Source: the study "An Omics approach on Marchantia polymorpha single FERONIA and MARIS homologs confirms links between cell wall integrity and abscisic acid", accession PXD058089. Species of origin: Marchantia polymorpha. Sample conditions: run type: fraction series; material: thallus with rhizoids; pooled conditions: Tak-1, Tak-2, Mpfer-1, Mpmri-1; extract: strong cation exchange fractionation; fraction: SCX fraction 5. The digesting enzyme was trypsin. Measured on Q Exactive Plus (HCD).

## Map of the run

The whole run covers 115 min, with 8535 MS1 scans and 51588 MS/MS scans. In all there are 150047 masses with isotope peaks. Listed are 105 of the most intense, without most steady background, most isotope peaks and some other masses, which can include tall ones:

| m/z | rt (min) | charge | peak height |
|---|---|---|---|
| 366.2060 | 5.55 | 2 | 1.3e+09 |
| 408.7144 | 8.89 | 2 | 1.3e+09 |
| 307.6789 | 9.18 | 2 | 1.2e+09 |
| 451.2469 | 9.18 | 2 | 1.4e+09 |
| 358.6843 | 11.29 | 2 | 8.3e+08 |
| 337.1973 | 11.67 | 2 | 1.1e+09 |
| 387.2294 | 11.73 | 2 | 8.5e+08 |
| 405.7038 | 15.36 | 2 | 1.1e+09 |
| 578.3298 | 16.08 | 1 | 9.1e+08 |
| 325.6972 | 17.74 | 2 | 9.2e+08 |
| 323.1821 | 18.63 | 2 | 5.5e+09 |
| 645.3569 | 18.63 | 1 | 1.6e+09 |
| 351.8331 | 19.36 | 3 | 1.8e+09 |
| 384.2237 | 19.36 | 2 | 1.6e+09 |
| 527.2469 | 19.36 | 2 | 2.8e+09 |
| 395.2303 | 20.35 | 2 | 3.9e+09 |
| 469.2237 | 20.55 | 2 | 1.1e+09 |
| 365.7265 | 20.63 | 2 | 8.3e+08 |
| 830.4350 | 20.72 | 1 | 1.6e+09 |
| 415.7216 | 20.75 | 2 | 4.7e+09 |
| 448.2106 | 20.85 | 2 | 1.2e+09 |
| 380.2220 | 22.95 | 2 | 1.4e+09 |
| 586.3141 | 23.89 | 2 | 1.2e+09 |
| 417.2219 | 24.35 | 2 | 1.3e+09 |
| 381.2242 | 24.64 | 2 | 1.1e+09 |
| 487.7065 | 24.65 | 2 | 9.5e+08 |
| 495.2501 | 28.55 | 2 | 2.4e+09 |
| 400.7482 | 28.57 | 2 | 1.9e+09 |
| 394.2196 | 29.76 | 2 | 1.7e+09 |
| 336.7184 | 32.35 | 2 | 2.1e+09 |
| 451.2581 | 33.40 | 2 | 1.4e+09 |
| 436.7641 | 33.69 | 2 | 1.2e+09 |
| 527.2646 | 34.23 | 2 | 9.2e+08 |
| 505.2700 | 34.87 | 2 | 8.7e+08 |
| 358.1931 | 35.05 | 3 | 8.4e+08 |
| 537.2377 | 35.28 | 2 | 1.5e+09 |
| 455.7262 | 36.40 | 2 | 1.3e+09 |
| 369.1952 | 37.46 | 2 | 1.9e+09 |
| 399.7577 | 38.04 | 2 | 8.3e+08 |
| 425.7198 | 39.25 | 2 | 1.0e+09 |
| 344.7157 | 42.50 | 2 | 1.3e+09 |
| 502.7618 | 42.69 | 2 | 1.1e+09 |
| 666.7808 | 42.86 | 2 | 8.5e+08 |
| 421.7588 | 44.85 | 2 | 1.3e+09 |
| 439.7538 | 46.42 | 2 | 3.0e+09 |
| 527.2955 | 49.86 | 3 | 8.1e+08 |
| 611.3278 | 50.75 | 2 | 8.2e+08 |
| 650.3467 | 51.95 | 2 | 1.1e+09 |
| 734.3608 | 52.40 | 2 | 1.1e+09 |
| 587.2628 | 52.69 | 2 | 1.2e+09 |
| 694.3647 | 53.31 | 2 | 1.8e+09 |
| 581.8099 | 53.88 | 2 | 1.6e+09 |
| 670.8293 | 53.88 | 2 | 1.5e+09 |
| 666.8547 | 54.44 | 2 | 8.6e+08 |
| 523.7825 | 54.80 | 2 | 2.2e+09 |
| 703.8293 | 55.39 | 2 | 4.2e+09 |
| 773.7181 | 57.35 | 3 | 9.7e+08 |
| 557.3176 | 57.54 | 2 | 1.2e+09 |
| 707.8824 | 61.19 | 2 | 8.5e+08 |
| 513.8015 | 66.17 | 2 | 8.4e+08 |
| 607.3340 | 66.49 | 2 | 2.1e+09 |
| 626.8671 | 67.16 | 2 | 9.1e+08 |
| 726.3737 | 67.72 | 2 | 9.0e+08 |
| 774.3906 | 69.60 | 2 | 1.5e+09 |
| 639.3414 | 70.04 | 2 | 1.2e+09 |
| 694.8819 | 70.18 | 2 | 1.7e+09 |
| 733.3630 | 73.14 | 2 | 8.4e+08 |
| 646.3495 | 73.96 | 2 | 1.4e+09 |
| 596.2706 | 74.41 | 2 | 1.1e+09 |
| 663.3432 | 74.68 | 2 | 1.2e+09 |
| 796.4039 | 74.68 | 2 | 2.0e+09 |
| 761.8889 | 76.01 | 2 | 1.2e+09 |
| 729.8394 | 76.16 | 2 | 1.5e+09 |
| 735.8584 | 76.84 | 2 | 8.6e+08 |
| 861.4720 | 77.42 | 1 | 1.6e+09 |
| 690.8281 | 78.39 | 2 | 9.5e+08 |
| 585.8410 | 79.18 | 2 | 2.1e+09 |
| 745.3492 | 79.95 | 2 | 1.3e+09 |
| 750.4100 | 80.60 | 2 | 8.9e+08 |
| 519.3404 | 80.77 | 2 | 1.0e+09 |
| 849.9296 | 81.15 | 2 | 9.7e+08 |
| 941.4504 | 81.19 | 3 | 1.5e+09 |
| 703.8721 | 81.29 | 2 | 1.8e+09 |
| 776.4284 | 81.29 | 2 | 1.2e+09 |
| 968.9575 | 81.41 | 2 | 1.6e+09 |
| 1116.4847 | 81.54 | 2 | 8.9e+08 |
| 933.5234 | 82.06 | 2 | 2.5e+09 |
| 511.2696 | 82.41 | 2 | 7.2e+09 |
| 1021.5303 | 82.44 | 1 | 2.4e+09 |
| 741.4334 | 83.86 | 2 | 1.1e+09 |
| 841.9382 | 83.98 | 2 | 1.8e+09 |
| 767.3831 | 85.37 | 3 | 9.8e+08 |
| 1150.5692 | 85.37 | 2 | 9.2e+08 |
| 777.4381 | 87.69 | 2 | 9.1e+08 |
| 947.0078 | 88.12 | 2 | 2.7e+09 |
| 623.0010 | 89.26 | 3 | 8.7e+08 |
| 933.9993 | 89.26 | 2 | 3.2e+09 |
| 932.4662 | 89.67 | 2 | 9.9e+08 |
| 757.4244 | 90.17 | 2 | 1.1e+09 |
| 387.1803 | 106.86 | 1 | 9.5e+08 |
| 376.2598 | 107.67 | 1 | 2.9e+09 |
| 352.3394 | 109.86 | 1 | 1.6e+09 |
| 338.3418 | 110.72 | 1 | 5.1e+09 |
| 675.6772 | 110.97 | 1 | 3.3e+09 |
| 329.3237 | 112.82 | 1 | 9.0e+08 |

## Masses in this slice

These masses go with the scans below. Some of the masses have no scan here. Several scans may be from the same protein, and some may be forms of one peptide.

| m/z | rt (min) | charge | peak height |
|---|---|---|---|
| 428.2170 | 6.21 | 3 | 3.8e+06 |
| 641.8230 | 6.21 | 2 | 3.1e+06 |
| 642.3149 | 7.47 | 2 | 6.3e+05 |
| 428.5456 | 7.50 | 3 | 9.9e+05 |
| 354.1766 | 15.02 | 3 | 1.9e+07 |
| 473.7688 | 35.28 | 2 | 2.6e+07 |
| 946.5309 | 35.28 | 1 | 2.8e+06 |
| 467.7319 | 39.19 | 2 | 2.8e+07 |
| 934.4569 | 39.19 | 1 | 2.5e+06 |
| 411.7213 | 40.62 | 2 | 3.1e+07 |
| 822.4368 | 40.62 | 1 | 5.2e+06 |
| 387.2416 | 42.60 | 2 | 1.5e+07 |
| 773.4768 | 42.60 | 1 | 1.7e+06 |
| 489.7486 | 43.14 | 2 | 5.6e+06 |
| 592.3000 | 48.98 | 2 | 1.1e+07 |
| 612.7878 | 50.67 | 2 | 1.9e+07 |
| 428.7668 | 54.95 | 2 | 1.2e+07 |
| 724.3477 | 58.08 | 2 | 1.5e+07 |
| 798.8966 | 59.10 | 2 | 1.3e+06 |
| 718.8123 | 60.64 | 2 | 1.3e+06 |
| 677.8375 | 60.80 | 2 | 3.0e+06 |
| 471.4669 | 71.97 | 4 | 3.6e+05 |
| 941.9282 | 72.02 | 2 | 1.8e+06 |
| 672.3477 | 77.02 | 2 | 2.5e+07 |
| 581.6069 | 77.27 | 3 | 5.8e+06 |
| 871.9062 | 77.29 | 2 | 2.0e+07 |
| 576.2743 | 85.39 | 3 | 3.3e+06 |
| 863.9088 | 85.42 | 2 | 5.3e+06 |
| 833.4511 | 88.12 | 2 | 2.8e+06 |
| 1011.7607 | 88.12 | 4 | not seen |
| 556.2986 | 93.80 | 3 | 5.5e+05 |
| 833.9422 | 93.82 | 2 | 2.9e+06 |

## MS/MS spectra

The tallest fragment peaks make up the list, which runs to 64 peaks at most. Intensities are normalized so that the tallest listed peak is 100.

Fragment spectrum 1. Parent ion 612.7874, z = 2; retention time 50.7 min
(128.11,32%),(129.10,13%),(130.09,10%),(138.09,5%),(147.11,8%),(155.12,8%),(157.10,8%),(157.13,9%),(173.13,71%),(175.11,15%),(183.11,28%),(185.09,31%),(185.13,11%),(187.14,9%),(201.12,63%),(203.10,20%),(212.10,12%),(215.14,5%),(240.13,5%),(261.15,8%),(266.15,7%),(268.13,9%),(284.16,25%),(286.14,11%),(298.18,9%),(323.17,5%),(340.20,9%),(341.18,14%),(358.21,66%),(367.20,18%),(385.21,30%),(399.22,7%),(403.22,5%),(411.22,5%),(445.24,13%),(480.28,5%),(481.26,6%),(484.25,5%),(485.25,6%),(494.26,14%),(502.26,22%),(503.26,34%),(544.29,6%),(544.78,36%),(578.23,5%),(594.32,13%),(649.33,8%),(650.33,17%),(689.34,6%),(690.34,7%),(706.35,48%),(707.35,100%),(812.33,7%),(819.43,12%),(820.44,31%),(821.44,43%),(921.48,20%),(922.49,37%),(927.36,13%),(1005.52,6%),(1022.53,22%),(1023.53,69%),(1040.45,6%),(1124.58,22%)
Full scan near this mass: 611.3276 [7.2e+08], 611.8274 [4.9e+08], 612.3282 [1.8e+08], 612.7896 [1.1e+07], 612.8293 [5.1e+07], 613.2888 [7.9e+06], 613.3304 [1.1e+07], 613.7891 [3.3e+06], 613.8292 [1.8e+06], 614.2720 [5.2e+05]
Ion assignments: 578.23 y5 | 812.33 y7 +YA | 927.36 y8 +D | 1040.45 y9 +I | 185.13 b2 +IA | 157.13 a2
Assignment: IAIDYAC(+57.02)GEGR
Confidence: 90%
From: glucan endo-1,3-beta-D-glucosidase (Mp_6g13240, A0AAF6BRL2)
Probably co-isolated: VTTTIGFGSPNK, charge 2, m/z 611.33; its peaks: 147.11 y1 | 201.12 b2 | 261.15 y2 | 358.21 y3 | 403.22 b4 | 445.24 y4 | 502.26 y5 | 649.33 y6 | 706.35 y7 | 819.43 y8

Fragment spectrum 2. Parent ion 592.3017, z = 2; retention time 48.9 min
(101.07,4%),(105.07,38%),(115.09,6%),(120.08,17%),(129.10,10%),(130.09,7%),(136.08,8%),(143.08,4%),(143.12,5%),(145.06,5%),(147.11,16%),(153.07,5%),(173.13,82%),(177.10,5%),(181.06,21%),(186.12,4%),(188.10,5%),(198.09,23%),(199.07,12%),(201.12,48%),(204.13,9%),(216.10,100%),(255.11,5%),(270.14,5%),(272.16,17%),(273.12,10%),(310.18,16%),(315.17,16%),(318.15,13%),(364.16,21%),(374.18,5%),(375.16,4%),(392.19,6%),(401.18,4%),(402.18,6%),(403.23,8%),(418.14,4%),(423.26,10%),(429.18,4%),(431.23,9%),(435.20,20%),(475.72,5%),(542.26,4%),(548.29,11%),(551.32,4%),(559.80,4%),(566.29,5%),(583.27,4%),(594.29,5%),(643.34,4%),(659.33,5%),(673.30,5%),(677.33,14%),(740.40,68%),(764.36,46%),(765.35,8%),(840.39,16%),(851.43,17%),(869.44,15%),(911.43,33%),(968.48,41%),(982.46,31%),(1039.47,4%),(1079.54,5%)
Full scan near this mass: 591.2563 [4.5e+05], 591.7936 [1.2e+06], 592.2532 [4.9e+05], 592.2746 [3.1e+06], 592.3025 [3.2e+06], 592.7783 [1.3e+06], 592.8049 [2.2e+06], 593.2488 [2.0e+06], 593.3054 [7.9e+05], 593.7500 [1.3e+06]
Ion assignments: 147.11 y1 +K | 310.18 y2 +Y | 423.26 y3 +L | 643.34 y5 +GY | 740.40 y6 +P | 869.44 y7 +E | 216.10 b2 +SQ | 315.17 b3 +V | 129.10 y1-H2O | 130.09 y1-NH3 | 851.43 y7-H2O | 1079.54 y9-NH3 | 198.09 b2-H2O | 199.07 b2-NH3 | 188.10 a2 | 318.15 int. PGY | 431.23 int. PGYL | 594.29 int. PGYLY | 101.07 immonium Q | 136.08 immonium Y
Assignment: SQVEPGYLYK
Confidence: 99%
From: Tyrosine decarboxylase (AXG93_4577s1120, A0A176W4Y0)
Probably co-isolated: GSAGFSELAC(+57.02)GK, charge 2, m/z 592.27; its peaks: 145.06 b2 | 204.13 y2 | 273.12 b4 | 364.16 y3 | 435.20 y4 | 677.33 y6 | 764.36 y7 | 911.43 y8

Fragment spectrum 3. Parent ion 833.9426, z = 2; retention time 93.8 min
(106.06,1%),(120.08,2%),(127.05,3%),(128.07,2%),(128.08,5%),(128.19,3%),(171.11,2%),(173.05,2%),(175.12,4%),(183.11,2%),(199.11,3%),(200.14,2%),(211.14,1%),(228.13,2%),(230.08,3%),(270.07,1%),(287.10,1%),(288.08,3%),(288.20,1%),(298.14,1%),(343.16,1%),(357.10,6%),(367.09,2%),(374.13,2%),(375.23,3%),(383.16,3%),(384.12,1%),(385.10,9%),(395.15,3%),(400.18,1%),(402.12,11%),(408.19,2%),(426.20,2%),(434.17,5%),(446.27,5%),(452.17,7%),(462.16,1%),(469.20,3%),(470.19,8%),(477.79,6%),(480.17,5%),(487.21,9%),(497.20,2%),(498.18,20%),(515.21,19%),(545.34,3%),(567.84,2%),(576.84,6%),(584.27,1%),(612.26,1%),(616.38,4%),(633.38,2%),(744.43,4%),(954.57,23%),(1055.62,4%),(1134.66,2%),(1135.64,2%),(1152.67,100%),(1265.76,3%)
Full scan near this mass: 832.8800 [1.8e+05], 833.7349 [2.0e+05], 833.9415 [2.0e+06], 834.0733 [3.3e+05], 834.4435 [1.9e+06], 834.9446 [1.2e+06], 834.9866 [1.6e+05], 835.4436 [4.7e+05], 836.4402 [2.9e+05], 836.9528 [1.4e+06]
Ion assignments: 175.12 y1 +R | 288.20 y2 +L | 375.23 y3 +S | 446.27 y4 +A | 545.34 y5 +V | 616.38 y6 +A | 744.43 y7 +Q | 954.57 y9 +PL | 477.79 y9++ | 1055.62 y10 +T | 1152.67 y11 +P | 576.84 y11++ | 1265.76 y12 +L | 633.38 y12++ | 173.05 b2 +N(+0.98)G | 288.08 b3 +D | 402.12 b4 +N | 515.21 b5 +L | 612.26 b6 +P | 1134.66 y11-H2O | 1135.64 y11-NH3 | 567.84 y11-H2O++ | 270.07 b3-H2O | 384.12 b4-H2O | 385.10 b4-NH3 | 497.20 b5-H2O | 498.18 b5-NH3 | 374.13 a4 | 487.21 a5 | 584.27 a6 | 171.11 int. AV | 199.11 int. PT | 200.14 int. NL-CO | 211.14 int. LP | 228.13 int. NL | 230.08 int. DN | 287.10 int. GDN | 343.16 int. DNL | 400.18 int. GDNL
Assignment: N(+0.98)GDNLPTPLQAVASLR
Confidence: 95%
From: glucan endo-1,3-beta-D-glucosidase (Mp_6g13240, A0AAF6BRL2)

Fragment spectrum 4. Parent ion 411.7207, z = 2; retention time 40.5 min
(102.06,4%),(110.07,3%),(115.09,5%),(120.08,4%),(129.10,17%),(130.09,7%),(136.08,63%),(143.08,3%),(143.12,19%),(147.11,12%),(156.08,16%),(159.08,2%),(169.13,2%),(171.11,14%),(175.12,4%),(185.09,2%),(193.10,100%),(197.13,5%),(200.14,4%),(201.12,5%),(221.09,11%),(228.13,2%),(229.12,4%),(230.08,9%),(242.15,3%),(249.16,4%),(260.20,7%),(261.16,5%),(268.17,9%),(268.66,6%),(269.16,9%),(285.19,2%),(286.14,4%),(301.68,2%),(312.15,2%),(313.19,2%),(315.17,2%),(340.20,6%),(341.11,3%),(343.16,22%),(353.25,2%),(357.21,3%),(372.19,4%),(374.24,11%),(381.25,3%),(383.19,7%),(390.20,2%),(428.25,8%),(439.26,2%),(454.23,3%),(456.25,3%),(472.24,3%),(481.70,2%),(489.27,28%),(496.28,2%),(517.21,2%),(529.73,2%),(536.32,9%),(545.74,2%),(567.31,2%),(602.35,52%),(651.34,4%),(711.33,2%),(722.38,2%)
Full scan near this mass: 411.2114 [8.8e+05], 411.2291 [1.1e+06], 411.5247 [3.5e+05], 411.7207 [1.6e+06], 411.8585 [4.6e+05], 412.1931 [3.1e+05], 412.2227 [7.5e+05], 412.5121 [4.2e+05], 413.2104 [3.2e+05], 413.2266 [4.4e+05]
Ion assignments: 147.11 y1 +K | 260.20 y2 +I | 374.24 y3 +N | 489.27 y4 +D | 602.35 y5 +I | 301.68 y5++ | 221.09 b2 +GY | 129.10 y1-H2O | 130.09 y1-NH3 | 357.21 y3-NH3 | 472.24 y4-NH3 | 193.10 a2 | 200.14 int. NI-CO | 201.12 int. ID-CO | 228.13 int. NI | 229.12 int. ID | 230.08 int. DN | 343.16 int. IDN | 456.25 int. IDNI | 136.08 immonium Y
Assignment: GYIDNIK
Confidence: 85%
From: ornithine carbamoyltransferase (AXG93_2852s1150, A0A176WMB9)

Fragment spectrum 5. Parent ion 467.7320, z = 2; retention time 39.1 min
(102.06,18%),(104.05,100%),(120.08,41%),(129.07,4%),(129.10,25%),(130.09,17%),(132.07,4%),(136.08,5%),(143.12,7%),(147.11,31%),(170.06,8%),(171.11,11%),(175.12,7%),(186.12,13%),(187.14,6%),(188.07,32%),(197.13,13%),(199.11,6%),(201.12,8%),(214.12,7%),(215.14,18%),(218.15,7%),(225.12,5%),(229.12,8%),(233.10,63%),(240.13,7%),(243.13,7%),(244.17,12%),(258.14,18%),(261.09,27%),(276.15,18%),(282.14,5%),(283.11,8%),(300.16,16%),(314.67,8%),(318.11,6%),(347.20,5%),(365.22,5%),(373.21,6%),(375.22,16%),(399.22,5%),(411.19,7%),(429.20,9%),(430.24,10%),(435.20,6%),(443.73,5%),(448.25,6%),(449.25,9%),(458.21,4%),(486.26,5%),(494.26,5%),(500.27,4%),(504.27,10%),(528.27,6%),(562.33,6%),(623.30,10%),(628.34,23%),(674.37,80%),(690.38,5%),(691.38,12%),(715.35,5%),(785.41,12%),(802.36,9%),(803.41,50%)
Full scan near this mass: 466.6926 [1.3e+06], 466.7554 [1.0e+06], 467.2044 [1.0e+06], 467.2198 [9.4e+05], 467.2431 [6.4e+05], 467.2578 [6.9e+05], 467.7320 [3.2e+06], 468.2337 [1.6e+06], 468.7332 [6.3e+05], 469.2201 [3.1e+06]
Ion assignments: 147.11 y1 +K | 276.15 y2 +E | 375.22 y3 +V | 504.27 y4 +E | 674.37 y6 +GL | 803.41 y7 +E | 261.09 b2 +ME | 318.11 b3 +G | 129.10 y1-H2O | 130.09 y1-NH3 | 258.14 y2-H2O | 486.26 y4-H2O | 785.41 y7-H2O | 233.10 a2 | 143.12 int. GL-CO | 171.11 int. GL | 201.12 int. EV-CO | 215.14 int. LE-CO | 225.12 int. LE-H2O | 229.12 int. EV | 243.13 int. LE | 282.14 int. EGL-H2O | 300.16 int. EGL | 399.22 int. GLEV | 429.20 int. EGLE | 102.06 immonium E | 104.05 immonium M
Assignment: MEGLEVEK
Confidence: 99%
From: asparagine--tRNA ligase (AXG93_285s1040, A0A176VRX9)

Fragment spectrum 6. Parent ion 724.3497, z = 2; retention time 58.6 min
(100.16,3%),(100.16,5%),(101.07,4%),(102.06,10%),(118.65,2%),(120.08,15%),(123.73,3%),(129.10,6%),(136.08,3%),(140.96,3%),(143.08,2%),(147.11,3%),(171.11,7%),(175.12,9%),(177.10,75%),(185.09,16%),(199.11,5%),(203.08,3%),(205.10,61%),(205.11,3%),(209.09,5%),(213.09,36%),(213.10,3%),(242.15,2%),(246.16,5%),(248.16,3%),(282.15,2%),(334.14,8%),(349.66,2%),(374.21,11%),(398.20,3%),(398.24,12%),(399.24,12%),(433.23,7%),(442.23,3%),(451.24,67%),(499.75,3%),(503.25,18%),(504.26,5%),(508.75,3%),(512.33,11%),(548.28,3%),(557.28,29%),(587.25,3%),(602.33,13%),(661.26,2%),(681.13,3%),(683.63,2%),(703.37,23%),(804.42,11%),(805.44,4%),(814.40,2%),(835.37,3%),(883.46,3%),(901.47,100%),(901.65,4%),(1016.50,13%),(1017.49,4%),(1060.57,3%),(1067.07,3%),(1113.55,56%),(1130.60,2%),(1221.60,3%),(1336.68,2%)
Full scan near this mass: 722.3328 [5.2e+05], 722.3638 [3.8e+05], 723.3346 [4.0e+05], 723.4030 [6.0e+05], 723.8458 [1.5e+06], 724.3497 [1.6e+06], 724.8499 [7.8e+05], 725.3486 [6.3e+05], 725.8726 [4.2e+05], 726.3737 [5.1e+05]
Ion assignments: 175.12 y1 +R | 246.16 y2 +A | 374.21 y3 +Q | 503.25 y4 +E | 602.33 y5 +V | 703.37 y6 +T | 804.42 y7 +T | 901.47 y8 +P | 451.24 y8++ | 1016.50 y9 +D | 508.75 y9++ | 1113.55 y10 +P | 557.28 y10++ | 205.10 b2 +GF | 334.14 b3 +E | 883.46 y8-H2O | 442.23 y8-H2O++ | 499.75 y9-H2O++ | 548.28 y10-H2O++ | 177.10 a2 | 171.11 int. PT-CO | 185.09 int. PD-CO | 199.11 int. PT | 213.09 int. PD | 101.07 immonium Q | 102.06 immonium E | 120.08 immonium F
Assignment: GFEPDPTTVEQAR at M+1
Confidence: 99%
From: ornithine carbamoyltransferase (AXG93_2852s1150, A0A176WMB9)

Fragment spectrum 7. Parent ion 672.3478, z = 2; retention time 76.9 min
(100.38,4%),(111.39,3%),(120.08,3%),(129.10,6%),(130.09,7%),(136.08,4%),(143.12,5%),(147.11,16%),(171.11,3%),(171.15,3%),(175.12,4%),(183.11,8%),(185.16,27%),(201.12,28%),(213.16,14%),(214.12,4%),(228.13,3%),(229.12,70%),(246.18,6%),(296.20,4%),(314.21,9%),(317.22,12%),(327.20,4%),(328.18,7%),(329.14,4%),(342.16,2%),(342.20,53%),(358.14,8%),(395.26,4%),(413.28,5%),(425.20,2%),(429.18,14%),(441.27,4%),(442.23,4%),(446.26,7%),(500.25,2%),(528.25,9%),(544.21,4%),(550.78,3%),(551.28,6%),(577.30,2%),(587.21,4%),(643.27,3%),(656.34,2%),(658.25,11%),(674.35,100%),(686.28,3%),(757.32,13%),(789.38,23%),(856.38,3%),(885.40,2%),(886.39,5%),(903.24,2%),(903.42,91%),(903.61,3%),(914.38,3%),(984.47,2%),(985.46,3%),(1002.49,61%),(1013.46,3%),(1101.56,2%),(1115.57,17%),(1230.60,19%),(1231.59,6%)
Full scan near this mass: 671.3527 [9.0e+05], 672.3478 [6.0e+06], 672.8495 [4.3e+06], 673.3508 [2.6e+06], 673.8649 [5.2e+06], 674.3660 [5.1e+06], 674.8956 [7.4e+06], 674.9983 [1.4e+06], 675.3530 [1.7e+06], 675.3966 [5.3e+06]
Ion assignments: 147.11 y1 +K | 246.18 y2 +V | 317.22 y3 +A | 446.26 y4 +E | 577.30 y5 +M | 674.35 y6 +P | 789.38 y7 +D | 903.42 y8 +N | 1002.49 y9 +V | 1115.57 y10 +I | 1230.60 y11 +D | 229.12 b2 +ID | 342.20 b3 +I | 441.27 b4 +V | 129.10 y1-H2O | 130.09 y1-NH3 | 656.34 y6-H2O | 886.39 y8-NH3 | 984.47 y9-H2O | 985.46 y9-NH3 | 201.12 a2 | 314.21 a3 | 413.28 a4 | 143.12 int. AV-CO | 171.11 int. AV | 185.16 int. IV-CO | 213.16 int. IV | 214.12 int. VN | 327.20 int. IVN | 328.18 int. DIV | 329.14 int. VND | 358.14 int. PME | 429.18 int. PMEA | 442.23 int. DIVN | 528.25 int. PMEAV
Assignment: IDIVNDPMEAVK
Confidence: 99%
From: ornithine carbamoyltransferase (AXG93_2852s1150, A0A176WMB9)

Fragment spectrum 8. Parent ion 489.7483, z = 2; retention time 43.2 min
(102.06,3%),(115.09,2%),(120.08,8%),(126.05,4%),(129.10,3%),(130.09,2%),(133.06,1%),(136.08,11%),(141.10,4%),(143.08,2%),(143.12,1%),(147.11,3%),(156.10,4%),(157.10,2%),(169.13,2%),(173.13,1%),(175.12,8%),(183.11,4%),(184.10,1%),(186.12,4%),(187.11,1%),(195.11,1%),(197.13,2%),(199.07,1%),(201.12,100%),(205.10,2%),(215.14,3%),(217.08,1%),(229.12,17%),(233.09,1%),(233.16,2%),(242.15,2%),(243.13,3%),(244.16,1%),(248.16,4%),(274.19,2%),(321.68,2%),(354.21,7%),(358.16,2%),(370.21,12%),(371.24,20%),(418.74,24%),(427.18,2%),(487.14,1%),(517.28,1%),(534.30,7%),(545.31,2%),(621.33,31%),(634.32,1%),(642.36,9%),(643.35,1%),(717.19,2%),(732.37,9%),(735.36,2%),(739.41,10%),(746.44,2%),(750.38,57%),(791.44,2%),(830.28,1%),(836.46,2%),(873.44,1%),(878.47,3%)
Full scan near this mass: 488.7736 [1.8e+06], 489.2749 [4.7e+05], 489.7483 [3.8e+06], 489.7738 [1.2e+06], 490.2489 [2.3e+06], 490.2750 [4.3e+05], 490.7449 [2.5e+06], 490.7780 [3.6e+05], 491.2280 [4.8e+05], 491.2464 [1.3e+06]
Ion assignments: 175.12 y1 +R | 274.19 y2 +V | 371.24 y3 +P | 534.30 y4 +Y | 621.33 y5 +S | 750.38 y6 +E | 229.12 b2 +DI | 358.16 b3 +E | 354.21 y3-NH3 | 517.28 y4-NH3 | 732.37 y6-H2O | 427.18 b4-H2O | 201.12 a2 | 169.13 int. PV-CO | 197.13 int. PV | 199.07 int. ES-H2O | 215.14 int. IE-CO | 217.08 int. ES | 243.13 int. IE | 102.06 immonium E | 136.08 immonium Y
Assignment: DIESYPVR
Confidence: 99%
From: Tyrosine decarboxylase (AXG93_4577s1120, A0A176W4Y0)

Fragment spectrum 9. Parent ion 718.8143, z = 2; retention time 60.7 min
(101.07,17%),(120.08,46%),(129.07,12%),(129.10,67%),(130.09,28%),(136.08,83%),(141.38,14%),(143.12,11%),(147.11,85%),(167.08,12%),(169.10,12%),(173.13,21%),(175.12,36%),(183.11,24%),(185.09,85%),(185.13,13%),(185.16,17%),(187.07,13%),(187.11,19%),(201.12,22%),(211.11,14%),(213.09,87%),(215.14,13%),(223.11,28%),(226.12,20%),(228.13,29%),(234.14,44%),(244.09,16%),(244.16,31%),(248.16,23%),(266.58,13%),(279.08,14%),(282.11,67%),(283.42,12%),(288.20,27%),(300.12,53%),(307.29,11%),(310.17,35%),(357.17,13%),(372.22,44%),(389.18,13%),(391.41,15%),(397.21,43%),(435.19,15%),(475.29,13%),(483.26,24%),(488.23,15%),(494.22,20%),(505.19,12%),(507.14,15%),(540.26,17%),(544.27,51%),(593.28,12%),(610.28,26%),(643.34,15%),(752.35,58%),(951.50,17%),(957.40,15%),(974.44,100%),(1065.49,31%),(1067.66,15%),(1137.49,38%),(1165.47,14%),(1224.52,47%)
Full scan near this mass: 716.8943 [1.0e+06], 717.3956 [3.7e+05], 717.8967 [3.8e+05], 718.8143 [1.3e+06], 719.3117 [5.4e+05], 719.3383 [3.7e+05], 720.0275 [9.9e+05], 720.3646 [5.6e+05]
Ion assignments: 147.11 y1 +K | 234.14 y2 +S | 397.21 y3 +Y | 544.27 y4 +F | 643.34 y5 +V | 974.44 y8 +GNC(+57.02) | 1137.49 y9 +Y | 213.09 b2 +DP | 300.12 b3 +S | 129.10 y1-H2O | 130.09 y1-NH3 | 282.11 b3-H2O | 185.09 a2 | 120.08 immonium F | 136.08 immonium Y
Assignment: DPSYGNC(+57.02)VFYSK
Confidence: 99%
From: glucan endo-1,3-beta-D-glucosidase (Mp_6g13240, A0AAF6BRL2)

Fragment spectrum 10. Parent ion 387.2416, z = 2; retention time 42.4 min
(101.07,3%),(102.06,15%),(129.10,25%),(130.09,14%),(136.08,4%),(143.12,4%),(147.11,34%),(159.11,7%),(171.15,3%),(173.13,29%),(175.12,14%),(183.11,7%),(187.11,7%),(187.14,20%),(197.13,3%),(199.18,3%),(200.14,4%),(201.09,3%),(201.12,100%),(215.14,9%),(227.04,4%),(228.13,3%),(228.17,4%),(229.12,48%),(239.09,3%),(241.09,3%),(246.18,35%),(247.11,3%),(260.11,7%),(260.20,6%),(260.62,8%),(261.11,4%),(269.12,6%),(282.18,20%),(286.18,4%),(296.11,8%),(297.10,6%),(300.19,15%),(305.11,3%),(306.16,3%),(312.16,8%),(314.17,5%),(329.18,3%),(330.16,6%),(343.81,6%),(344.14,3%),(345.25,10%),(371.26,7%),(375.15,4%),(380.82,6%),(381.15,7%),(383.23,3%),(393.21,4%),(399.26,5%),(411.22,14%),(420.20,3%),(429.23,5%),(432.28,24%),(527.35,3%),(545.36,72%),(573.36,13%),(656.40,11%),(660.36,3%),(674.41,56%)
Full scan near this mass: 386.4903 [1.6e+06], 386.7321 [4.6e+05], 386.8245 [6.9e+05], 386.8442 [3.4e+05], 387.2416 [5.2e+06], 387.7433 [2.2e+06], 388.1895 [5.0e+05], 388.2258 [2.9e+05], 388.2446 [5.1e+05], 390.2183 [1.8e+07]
Ion assignments: 147.11 y1 +K | 246.18 y2 +V | 345.25 y3 +V | 432.28 y4 +S | 545.36 y5 +L | 674.41 y6 +E | 229.12 b2 +VE | 429.23 b4 +LS | 129.10 y1-H2O | 130.09 y1-NH3 | 228.17 y2-H2O | 527.35 y5-H2O | 656.40 y6-H2O | 411.22 b4-H2O | 201.12 a2 | 159.11 int. SV-CO | 187.11 int. SV | 282.18 int. LSV-H2O | 286.18 int. SVV | 300.19 int. LSV | 312.16 int. ELS-H2O | 330.16 int. ELS | 399.26 int. LSVV | 102.06 immonium E
Assignment: VELSVVK
Confidence: 99%
From: asparagine--tRNA ligase (AXG93_285s1040, A0A176VRX9)

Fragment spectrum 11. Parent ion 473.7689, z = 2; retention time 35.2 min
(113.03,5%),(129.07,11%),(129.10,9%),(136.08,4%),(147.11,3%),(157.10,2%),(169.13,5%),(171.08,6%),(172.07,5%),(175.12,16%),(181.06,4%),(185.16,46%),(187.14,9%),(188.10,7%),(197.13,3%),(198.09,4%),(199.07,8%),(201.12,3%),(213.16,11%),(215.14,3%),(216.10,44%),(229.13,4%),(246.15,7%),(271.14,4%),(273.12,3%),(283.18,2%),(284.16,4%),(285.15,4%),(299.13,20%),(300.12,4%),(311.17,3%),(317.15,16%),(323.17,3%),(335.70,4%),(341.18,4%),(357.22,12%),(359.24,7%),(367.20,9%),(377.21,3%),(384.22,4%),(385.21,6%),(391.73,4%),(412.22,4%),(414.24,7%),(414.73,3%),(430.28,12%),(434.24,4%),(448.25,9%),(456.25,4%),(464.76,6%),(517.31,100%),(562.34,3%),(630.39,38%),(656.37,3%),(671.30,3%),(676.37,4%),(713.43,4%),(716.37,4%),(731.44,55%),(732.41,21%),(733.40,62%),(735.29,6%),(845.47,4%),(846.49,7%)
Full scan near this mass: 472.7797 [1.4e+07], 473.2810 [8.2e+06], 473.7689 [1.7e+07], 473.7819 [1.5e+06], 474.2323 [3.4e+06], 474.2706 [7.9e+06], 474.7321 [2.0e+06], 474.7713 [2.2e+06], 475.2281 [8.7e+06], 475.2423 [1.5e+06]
Ion assignments: 175.12 y1 +R | 246.15 y2 +A | 359.24 y3 +I | 430.28 y4 +A | 517.31 y5 +S | 630.39 y6 +I | 731.44 y7 +T | 845.47 y8 +N | 216.10 b2 +TN | 317.15 b3 +T | 229.13 y2-NH3 | 713.43 y7-H2O | 357.22 y7-H2O++ | 414.24 y8-H2O++ | 414.73 y8-NH3++ | 198.09 b2-H2O | 199.07 b2-NH3 | 299.13 b3-H2O | 300.12 b3-NH3 | 412.22 b4-H2O | 188.10 a2 | 464.76 prec-H2O++ | 187.14 int. TI-CO | 197.13 int. TI-H2O | 201.12 int. IS | 215.14 int. TI
Assignment: TNTISAIAR
Confidence: 99%
From: asparagine--tRNA ligase (AXG93_285s1040, A0A176VRX9)

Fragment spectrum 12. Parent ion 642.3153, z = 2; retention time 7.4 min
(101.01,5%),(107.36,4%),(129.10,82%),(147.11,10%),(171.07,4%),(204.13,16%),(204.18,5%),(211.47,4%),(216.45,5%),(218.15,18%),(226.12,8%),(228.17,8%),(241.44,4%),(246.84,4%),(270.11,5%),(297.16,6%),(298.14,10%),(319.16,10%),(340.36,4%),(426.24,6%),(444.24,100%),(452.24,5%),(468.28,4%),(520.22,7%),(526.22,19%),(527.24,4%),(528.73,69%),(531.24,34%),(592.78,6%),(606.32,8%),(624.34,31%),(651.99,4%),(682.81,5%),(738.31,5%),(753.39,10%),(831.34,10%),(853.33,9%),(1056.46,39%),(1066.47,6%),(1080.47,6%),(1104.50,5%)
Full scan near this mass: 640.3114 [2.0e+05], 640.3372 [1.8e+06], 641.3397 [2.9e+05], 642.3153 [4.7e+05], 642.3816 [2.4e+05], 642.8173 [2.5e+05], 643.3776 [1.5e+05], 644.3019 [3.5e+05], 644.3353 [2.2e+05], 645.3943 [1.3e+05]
Ion assignments: 147.11 y1 +K | 204.13 y2 +G | 319.16 y3 +N(+0.98) | 531.24 y5 +PD | 831.34 y8 +AND | 1056.46 y10 +PQ | 528.73 y10++ | 592.78 y11++ +K | 228.17 b2 +VK | 753.39 b7 | 129.10 y1-H2O | 520.22 y10-NH3++ | 526.22 int. PQAND
Assignment: VKPQANDPDN(+0.98)GK
Confidence: 99%
From: Tyrosine decarboxylase (AXG93_4577s1120, A0A176W4Y0)

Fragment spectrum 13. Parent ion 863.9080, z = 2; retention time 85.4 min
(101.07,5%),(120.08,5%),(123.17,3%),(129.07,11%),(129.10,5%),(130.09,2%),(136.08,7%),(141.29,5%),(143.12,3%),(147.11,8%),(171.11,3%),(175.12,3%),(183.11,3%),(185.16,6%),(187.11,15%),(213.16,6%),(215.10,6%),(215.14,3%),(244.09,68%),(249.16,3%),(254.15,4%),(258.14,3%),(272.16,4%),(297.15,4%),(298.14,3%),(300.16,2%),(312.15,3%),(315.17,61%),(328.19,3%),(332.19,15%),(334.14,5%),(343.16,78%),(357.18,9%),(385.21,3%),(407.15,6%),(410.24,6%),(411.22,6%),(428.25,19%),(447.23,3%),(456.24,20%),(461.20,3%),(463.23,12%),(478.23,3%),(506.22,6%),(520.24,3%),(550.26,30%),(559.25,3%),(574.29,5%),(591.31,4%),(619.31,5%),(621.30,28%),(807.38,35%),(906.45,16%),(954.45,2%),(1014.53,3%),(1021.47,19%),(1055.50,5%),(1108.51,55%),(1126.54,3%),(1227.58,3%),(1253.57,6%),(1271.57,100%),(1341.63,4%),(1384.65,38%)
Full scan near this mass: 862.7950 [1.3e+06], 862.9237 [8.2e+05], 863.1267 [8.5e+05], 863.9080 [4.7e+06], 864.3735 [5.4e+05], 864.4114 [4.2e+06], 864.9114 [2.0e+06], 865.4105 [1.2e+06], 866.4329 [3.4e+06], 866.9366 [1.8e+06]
Ion assignments: 147.11 y1 +K | 332.19 y3 +GQ | 463.23 y4 +M | 550.26 y5 +S | 621.30 y6 +A | 807.38 y7 +W | 906.45 y8 +V | 1021.47 y9 +D | 1108.51 y10 +S | 1271.57 y11 +Y | 1384.65 y12 +I | 129.07 b2 +GA | 244.09 b3 +D | 343.16 b4 +V | 456.24 b5 +I | 619.31 b6 +Y | 129.10 y1-H2O | 130.09 y1-NH3 | 258.14 y2-NH3 | 315.17 y3-NH3 | 1253.57 y11-H2O | 101.07 a2 | 428.25 a5 | 591.31 a6 | 185.16 int. VI-CO | 187.11 int. DV-CO | 213.16 int. VI | 215.10 int. DV | 328.19 int. DVI | 136.08 immonium Y
Assignment: GADVIYSDVWASMGQK
Confidence: 99%
From: ornithine carbamoyltransferase (AXG93_2852s1150, A0A176WMB9)

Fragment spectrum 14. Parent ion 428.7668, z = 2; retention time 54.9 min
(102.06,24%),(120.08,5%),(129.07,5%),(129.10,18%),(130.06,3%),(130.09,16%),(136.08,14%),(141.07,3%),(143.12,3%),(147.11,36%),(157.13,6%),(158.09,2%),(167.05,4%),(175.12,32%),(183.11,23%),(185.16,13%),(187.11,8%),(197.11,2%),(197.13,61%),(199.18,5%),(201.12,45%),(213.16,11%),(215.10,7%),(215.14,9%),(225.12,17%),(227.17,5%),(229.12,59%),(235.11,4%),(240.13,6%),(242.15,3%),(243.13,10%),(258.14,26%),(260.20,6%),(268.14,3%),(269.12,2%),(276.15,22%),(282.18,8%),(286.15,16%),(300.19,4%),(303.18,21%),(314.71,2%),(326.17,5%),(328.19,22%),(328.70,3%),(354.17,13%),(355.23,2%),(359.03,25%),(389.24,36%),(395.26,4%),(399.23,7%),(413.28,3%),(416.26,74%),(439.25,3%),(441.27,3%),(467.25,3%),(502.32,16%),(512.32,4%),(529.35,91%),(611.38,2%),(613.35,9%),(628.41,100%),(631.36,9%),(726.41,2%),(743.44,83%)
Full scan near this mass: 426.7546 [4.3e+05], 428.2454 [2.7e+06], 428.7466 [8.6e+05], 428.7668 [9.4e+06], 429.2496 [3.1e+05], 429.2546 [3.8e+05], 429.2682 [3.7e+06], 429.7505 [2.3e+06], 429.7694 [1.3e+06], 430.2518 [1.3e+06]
Ion assignments: 175.12 y1 +R | 303.18 y2 +Q | 416.26 y3 +I | 529.35 y4 +L | 628.41 y5 +V | 314.71 y5++ | 743.44 y6 +D | 229.12 b2 +LD | 328.19 b3 +V | 441.27 b4 +L | 158.09 y1-NH3 | 286.15 y2-NH3 | 399.23 y3-NH3 | 512.32 y4-NH3 | 611.38 y5-NH3 | 726.41 y6-NH3 | 201.12 a2 | 300.19 a3 | 413.28 a4 | 185.16 int. VL-CO | 187.11 int. DV-CO | 199.18 int. LI-CO | 213.16 int. VL | 215.10 int. DV | 227.17 int. LI | 242.15 int. IQ | 355.23 int. LIQ
Assignment: LDVLIQR
Confidence: 99%
From: asparagine--tRNA ligase (AXG93_285s1040, A0A176VRX9)

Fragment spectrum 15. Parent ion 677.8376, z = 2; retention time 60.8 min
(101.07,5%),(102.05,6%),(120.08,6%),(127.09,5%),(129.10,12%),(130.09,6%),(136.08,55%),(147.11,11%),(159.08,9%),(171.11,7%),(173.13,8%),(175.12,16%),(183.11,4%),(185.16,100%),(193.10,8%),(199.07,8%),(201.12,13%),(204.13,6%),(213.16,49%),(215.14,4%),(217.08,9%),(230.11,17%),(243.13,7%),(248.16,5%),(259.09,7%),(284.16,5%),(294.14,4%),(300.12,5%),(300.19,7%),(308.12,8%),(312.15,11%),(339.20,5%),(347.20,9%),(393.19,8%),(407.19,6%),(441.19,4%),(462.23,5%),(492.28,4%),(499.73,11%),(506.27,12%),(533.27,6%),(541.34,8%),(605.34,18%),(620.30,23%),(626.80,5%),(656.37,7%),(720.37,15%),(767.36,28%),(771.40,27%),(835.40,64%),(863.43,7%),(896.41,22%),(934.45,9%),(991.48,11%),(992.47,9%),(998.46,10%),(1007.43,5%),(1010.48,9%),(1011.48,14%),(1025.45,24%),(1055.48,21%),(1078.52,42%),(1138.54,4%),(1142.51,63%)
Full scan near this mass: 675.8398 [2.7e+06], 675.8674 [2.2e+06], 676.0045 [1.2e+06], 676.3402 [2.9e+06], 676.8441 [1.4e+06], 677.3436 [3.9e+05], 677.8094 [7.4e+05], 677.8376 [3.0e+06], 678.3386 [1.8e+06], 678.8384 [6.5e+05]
Ion assignments: 175.12 y1 +R | 393.19 y3 +M(+15.99)A | 506.27 y4 +I | 605.34 y5 +V | 720.37 y6 +D | 835.40 y7 +N(+0.98) | 998.46 y8 +Y | 499.73 y8++ | 1055.48 y9 +G | 1142.51 y10 +S | 213.16 b2 +VL | 300.19 b3 +S | 541.34 y5-CH4SO | 656.37 y6-CH4SO | 771.40 y7-CH4SO | 991.48 y9-CH4SO | 1078.52 y10-CH4SO | 339.20 b4-H2O | 185.16 a2 | 173.13 int. LS-CO | 183.11 int. LS-H2O | 201.12 int. LS | 308.12 int. SGY | 136.08 immonium Y
Assignment: VLSGYN(+0.98)DVIM(+15.99)AR
Confidence: 99%
From: ornithine carbamoyltransferase (AXG93_2852s1150, A0A176WMB9)

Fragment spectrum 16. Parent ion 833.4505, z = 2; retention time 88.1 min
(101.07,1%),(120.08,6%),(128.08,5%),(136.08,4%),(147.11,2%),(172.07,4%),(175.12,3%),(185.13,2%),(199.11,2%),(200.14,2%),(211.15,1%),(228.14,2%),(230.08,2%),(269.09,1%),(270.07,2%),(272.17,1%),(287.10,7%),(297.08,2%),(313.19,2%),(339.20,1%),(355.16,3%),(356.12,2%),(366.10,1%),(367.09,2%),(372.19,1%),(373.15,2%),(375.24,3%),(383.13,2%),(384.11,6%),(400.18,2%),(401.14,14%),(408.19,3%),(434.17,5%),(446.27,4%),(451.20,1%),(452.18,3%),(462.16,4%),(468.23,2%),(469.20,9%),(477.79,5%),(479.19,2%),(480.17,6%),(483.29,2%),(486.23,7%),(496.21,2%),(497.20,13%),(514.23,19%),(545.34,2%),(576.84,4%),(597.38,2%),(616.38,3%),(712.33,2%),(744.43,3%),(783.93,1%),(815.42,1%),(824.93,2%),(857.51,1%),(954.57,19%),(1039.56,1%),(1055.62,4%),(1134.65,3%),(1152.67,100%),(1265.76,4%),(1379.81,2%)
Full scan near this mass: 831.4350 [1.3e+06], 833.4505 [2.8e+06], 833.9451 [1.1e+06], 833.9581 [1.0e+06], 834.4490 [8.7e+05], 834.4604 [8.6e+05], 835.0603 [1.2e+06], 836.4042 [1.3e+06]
Against scan 3, this peptide measures about 0.98 Da lighter. Recurring here: scan 3's y6, y7, y9, y9++, y10, y11, y11++ and y12. Moved by the same mass: that scan's b2 to 172.07, b3 to 287.10, b4 to 401.14, b5 to 514.23.
Ion assignments: 175.12 y1 +R | 375.24 y3 +SL | 446.27 y4 +A | 545.34 y5 +V | 616.38 y6 +A | 744.43 y7 +Q | 857.51 y8 +L | 954.57 y9 +P | 477.79 y9++ | 1055.62 y10 +T | 1152.67 y11 +P | 576.84 y11++ | 1265.76 y12 +L | 1379.81 y13 +N | 172.07 b2 +NG | 287.10 b3 +D | 401.14 b4 +N | 514.23 b5 +L | 712.33 b7 +PT | 269.09 b3-H2O | 270.07 b3-NH3 | 383.13 b4-H2O | 384.11 b4-NH3 | 496.21 b5-H2O | 497.20 b5-NH3 | 373.15 a4 | 486.23 a5 | 824.93 prec-NH3++ | 199.11 int. PT | 200.14 int. NL-CO | 211.15 int. LP | 228.14 int. NL | 230.08 int. DN | 313.19 int. LQA | 339.20 int. PLQ | 400.18 int. GDNL | 101.07 immonium Q
Assignment: NGDNLPTPLQAVASLR
Confidence: 99%
From: glucan endo-1,3-beta-D-glucosidase (Mp_6g13240, A0AAF6BRL2)

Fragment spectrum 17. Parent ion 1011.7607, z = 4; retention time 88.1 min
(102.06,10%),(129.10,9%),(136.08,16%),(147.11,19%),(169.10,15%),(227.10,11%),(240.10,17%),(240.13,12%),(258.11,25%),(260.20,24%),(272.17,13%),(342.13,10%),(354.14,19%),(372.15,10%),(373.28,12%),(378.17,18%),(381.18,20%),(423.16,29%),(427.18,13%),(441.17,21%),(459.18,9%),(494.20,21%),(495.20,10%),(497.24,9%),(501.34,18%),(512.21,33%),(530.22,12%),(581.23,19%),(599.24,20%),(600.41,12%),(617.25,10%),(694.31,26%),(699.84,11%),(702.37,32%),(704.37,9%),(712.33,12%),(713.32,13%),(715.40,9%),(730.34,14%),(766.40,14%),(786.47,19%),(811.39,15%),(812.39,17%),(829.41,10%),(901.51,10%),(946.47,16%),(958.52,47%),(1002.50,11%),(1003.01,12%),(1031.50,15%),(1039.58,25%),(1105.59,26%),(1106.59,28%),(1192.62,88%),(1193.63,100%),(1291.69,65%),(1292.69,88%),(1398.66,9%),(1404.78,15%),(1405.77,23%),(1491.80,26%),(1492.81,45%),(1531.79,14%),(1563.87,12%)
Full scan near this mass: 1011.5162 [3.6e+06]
Ion assignments: none
Assignment: not identified
Some peaks fit a peptide that may have been co-isolated: EQNSASIVSFGDGEVGAILK, charge 2, m/z 1011.02; its peaks: 147.11 y1 | 258.11 b2 | 260.20 y2 | 372.15 b3 | 373.28 y3 | 459.18 b4 | 501.34 y5 | 530.22 b5 | 600.41 y6 | 617.25 b6 | 730.34 b7 | 786.47 y8 | 901.51 y9 | 958.52 y10 | 1105.59 y11 | 1192.62 y12 | 1291.69 y13 | 1404.78 y14 | 1491.80 y15

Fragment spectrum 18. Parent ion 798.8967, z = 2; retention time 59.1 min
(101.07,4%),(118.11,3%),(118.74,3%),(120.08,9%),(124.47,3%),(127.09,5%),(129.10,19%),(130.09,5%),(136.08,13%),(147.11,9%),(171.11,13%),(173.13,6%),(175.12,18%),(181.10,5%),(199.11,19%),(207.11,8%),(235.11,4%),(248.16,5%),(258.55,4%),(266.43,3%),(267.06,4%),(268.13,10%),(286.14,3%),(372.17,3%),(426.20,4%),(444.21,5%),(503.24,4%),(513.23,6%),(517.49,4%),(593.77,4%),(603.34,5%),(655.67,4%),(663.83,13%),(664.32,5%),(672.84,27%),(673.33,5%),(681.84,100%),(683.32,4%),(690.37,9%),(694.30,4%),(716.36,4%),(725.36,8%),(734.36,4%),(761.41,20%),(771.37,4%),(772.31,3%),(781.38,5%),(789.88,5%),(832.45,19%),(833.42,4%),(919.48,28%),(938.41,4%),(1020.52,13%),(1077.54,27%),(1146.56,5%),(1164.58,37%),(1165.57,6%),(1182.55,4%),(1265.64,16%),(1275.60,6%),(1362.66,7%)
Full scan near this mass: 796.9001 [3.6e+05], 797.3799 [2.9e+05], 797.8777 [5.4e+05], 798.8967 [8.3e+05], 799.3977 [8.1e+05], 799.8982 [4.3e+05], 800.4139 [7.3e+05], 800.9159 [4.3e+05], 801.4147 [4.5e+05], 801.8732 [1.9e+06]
Ion assignments: 175.12 y1 +R | 603.34 y5 | 690.37 y6 +S | 761.41 y7 +A | 832.45 y8 +A | 919.48 y9 +S | 1020.52 y10 +T | 1077.54 y11 +G | 1164.58 y12 +S | 1265.64 y13 +T | 1362.66 y14 +P | 681.84 y14++ | 725.36 y15++ +S | 235.11 b2 +FS | 1146.56 y12-H2O | 672.84 y14-H2O++ | 673.33 y14-NH3++ | 716.36 y15-H2O++ | 207.11 a2 | 789.88 prec-H2O++ | 171.11 int. PT-CO | 181.10 int. PT-H2O | 199.11 int. PT | 268.13 int. SPT-H2O | 286.14 int. SPT | 444.21 int. PTSGT | 120.08 immonium F
Assignment: FSPTSGTSAASSEVLR
Confidence: 99%
From: Beta-amylase (Mp_4g04500, A0AAF6B6C2)

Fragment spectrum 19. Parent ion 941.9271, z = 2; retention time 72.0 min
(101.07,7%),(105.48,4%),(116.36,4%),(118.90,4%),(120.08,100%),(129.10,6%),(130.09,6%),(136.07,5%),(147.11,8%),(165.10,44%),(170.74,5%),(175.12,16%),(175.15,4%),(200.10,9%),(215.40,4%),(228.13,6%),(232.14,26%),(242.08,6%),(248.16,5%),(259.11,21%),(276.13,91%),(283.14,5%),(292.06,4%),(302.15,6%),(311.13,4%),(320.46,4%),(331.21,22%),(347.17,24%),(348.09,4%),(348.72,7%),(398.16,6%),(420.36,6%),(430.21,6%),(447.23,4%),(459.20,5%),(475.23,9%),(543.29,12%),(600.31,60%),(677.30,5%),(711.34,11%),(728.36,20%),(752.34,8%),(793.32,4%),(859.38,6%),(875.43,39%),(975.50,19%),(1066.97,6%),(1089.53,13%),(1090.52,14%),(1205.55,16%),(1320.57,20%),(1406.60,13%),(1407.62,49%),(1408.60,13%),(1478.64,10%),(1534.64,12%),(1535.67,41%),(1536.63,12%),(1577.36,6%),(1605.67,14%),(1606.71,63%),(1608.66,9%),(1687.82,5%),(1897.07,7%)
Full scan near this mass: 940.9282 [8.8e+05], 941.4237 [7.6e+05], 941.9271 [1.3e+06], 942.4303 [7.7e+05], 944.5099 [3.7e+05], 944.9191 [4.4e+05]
Ion assignments: 175.12 y1 +R | 232.14 y2 +G | 331.21 y3 +V | 543.29 y5 +PD | 600.31 y6 +G | 728.36 y7 +Q | 875.43 y8 +F | 1089.53 y10 +DV | 276.13 b2 +FQ | 347.17 b3 +A | 475.23 b5 +GA | 711.34 y7-NH3 | 259.11 b2-NH3 | 447.23 a5 | 200.10 int. QA | 398.16 int. QGPD | 430.21 int. FQGP | 101.07 immonium Q | 120.08 immonium F | 1090.52 y10 isotope
Assignment: FQAGASDDDVFQGPDVGR at M+2
Confidence: 90%
Lower-ranked matches: FQAGASDDDVFQ(+0.98)GPDVGR at M+1 - 5%
From: DUF7755 domain-containing protein (AXG93_4620s2350, A0A176VX93)

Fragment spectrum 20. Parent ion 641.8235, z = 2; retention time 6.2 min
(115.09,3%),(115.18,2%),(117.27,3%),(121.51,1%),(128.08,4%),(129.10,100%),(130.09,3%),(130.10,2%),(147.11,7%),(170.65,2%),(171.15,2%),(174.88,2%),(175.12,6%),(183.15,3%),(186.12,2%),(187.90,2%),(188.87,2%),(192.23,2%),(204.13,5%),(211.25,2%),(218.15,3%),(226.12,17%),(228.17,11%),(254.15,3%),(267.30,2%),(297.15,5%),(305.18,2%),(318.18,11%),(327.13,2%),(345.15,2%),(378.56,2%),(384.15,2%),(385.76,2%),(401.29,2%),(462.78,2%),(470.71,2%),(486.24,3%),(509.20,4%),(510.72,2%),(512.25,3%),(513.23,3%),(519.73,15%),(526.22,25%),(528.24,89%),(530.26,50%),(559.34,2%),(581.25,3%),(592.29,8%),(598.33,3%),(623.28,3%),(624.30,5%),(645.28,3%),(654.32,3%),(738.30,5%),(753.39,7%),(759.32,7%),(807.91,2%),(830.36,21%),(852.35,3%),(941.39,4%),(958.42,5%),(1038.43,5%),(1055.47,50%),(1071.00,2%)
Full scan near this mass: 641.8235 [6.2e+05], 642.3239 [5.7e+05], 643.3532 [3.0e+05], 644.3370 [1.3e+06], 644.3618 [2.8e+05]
Compared with scan 12, this peptide measures about 0.98 Da lighter. Shared peaks include scan 12's b2, b7, y1 and y2. Moved by the same mass, divided by the ion's charge: scan 12's y3 to 318.18, y5 to 530.26, y8 to 830.36, y10 to 1055.47, y10++ to 528.24.
Ion assignments: 147.11 y1 +K | 204.13 y2 +G | 318.18 y3 +N | 530.26 y5 +PD | 645.28 y6 +D | 759.32 y7 +N | 830.36 y8 +A | 958.42 y9 +Q | 1055.47 y10 +P | 528.24 y10++ | 592.29 y11++ +K | 228.17 b2 +VK | 753.39 b7 | 129.10 y1-H2O | 130.09 y1-NH3 | 186.12 y2-H2O | 512.25 y5-H2O | 513.23 y5-NH3 | 941.39 y9-NH3 | 470.71 y9-H2O++ | 519.73 y10-NH3++ | 226.12 int. PQ | 297.15 int. PQA | 327.13 int. NDP | 384.15 int. PDNG | 526.22 int. PQAND | 623.28 int. PQANDP
Assignment: VKPQANDPDNGK
Confidence: 99%
From: Tyrosine decarboxylase (AXG93_4577s1120, A0A176W4Y0)

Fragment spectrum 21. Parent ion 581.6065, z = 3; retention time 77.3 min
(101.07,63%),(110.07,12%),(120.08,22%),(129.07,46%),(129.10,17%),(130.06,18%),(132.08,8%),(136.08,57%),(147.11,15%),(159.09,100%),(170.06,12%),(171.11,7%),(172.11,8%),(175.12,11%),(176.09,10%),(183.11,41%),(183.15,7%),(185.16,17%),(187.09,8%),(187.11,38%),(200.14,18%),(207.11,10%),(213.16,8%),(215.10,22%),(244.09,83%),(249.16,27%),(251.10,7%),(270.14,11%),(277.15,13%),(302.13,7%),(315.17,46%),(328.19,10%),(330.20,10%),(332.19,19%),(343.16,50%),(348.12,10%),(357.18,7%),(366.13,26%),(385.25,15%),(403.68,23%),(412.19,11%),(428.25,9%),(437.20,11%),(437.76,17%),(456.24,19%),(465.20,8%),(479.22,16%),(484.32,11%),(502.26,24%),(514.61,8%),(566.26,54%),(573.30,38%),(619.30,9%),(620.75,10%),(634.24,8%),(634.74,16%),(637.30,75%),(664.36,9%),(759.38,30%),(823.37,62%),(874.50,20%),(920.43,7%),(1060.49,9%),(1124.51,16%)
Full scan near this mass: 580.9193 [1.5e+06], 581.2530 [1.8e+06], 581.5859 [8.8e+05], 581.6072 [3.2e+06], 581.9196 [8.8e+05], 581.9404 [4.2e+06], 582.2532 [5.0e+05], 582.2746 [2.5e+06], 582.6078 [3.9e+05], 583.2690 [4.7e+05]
Relative to scan 13, the neutral mass is about 16.00 Da heavier. Shared peaks include that scan's b2, b3, b4, b5, b6, y1 and y3. Moved by the same mass: that scan's y5 to 566.26, y6 to 637.30, y7 to 823.37, y10 to 1124.51.
Ion assignments: 147.11 y1 +K | 332.19 y3 +GQ | 566.26 y5 +SM(+15.99) | 637.30 y6 +A | 823.37 y7 +W | 412.19 y7++ | 1124.51 y10 +SDV | 129.07 b2 +GA | 244.09 b3 +D | 343.16 b4 +V | 456.24 b5 +I | 619.30 b6 +Y | 920.43 b9 +SDV | 129.10 y1-H2O | 315.17 y3-NH3 | 502.26 y5-CH4SO | 573.30 y6-CH4SO | 759.38 y7-CH4SO | 403.68 y7-NH3++ | 101.07 a2 | 428.25 a5 | 185.16 int. VI-CO | 187.11 int. DV-CO | 213.16 int. VI | 215.10 int. DV | 249.16 int. IY-CO | 251.10 int. YS | 277.15 int. IY | 302.13 int. SDV | 328.19 int. DVI | 348.12 int. YSD-H2O | 366.13 int. YSD | 465.20 int. YSDV | 136.08 immonium Y | 159.09 immonium W
Assignment: GADVIYSDVWASM(+15.99)GQK
Confidence: 99%
From: ornithine carbamoyltransferase (AXG93_2852s1150, A0A176WMB9)

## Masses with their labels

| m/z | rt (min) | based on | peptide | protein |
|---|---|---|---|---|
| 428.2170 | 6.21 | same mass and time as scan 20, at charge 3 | VKPQANDPDNGK | Tyrosine decarboxylase (A0A176W4Y0) |
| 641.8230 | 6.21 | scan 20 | VKPQANDPDNGK | Tyrosine decarboxylase (A0A176W4Y0) |
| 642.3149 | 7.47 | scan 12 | VKPQANDPDN(+0.98)GK | Tyrosine decarboxylase (A0A176W4Y0) |
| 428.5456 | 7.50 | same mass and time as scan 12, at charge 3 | VKPQANDPDN(+0.98)GK | Tyrosine decarboxylase (A0A176W4Y0) |
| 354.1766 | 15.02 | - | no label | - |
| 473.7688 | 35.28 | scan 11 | TNTISAIAR | asparagine--tRNA ligase (A0A176VRX9) |
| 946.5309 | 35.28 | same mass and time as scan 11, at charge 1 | TNTISAIAR | asparagine--tRNA ligase (A0A176VRX9) |
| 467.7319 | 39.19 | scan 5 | MEGLEVEK | asparagine--tRNA ligase (A0A176VRX9) |
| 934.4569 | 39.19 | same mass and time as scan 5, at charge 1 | MEGLEVEK | asparagine--tRNA ligase (A0A176VRX9) |
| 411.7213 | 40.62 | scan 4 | GYIDNIK | ornithine carbamoyltransferase (A0A176WMB9) |
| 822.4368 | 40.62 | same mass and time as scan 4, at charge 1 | GYIDNIK | ornithine carbamoyltransferase (A0A176WMB9) |
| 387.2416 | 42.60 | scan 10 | VELSVVK | asparagine--tRNA ligase (A0A176VRX9) |
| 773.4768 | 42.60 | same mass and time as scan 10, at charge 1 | VELSVVK | asparagine--tRNA ligase (A0A176VRX9) |
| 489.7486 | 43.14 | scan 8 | DIESYPVR | Tyrosine decarboxylase (A0A176W4Y0) |
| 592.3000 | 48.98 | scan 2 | SQVEPGYLYK | Tyrosine decarboxylase (A0A176W4Y0) |
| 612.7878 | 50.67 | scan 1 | IAIDYAC(+57.02)GEGR | glucan endo-1,3-beta-D-glucosidase (A0AAF6BRL2) |
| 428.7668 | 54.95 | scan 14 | LDVLIQR | asparagine--tRNA ligase (A0A176VRX9) |
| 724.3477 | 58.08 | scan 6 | GFEPDPTTVEQAR at M+1 | ornithine carbamoyltransferase (A0A176WMB9) |
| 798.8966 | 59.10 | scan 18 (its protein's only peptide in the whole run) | FSPTSGTSAASSEVLR | Beta-amylase (A0AAF6B6C2) (rests on one peptide) |
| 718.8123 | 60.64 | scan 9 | DPSYGNC(+57.02)VFYSK | glucan endo-1,3-beta-D-glucosidase (A0AAF6BRL2) |
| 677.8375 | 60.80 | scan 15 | VLSGYN(+0.98)DVIM(+15.99)AR | ornithine carbamoyltransferase (A0A176WMB9) |
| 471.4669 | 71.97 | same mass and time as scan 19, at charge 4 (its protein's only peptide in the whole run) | FQAGASDDDVFQGPDVGR at M+2 | DUF7755 domain-containing protein (A0A176VX93) (rests on one peptide) |
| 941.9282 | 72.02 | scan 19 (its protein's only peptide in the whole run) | FQAGASDDDVFQGPDVGR at M+2 | DUF7755 domain-containing protein (A0A176VX93) (rests on one peptide) |
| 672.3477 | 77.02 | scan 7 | IDIVNDPMEAVK | ornithine carbamoyltransferase (A0A176WMB9) |
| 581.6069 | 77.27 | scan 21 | GADVIYSDVWASM(+15.99)GQK | ornithine carbamoyltransferase (A0A176WMB9) |
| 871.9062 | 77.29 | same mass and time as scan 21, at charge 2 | GADVIYSDVWASM(+15.99)GQK | ornithine carbamoyltransferase (A0A176WMB9) |
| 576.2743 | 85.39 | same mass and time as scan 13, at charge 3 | GADVIYSDVWASMGQK | ornithine carbamoyltransferase (A0A176WMB9) |
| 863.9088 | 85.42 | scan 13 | GADVIYSDVWASMGQK | ornithine carbamoyltransferase (A0A176WMB9) |
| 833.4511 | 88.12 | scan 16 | NGDNLPTPLQAVASLR | glucan endo-1,3-beta-D-glucosidase (A0AAF6BRL2) |
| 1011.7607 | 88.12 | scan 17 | no label | - |
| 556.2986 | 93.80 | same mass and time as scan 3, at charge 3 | N(+0.98)GDNLPTPLQAVASLR | glucan endo-1,3-beta-D-glucosidase (A0AAF6BRL2) |
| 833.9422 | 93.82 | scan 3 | N(+0.98)GDNLPTPLQAVASLR | glucan endo-1,3-beta-D-glucosidase (A0AAF6BRL2) |

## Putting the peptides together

- Scans 1, 3, 9 and 16: 3 peptides of glucan endo-1,3-beta-D-glucosidase (Mp_6g13240, A0AAF6BRL2). These scans cover residues 38-53, 381-391 and 443-454 of its 484 residues.
- Scans 2, 8, 12 and 20: 3 peptides of Tyrosine decarboxylase (AXG93_4577s1120, A0A176W4Y0). These scans cover residues 62-79 and 453-464 of its 598 residues.
- Scans 4, 6, 7, 13, 15 and 21: 5 peptides of ornithine carbamoyltransferase (AXG93_2852s1150, A0A176WMB9). These scans cover residues 181-192, 235-241, 273-285 and 291-318 of its 392 residues.
- Scans 5, 10, 11 and 14: 4 peptides of asparagine--tRNA ligase (AXG93_285s1040, A0A176VRX9). These scans cover residues 13-20, 153-159, 193-201 and 495-501 of its 561 residues.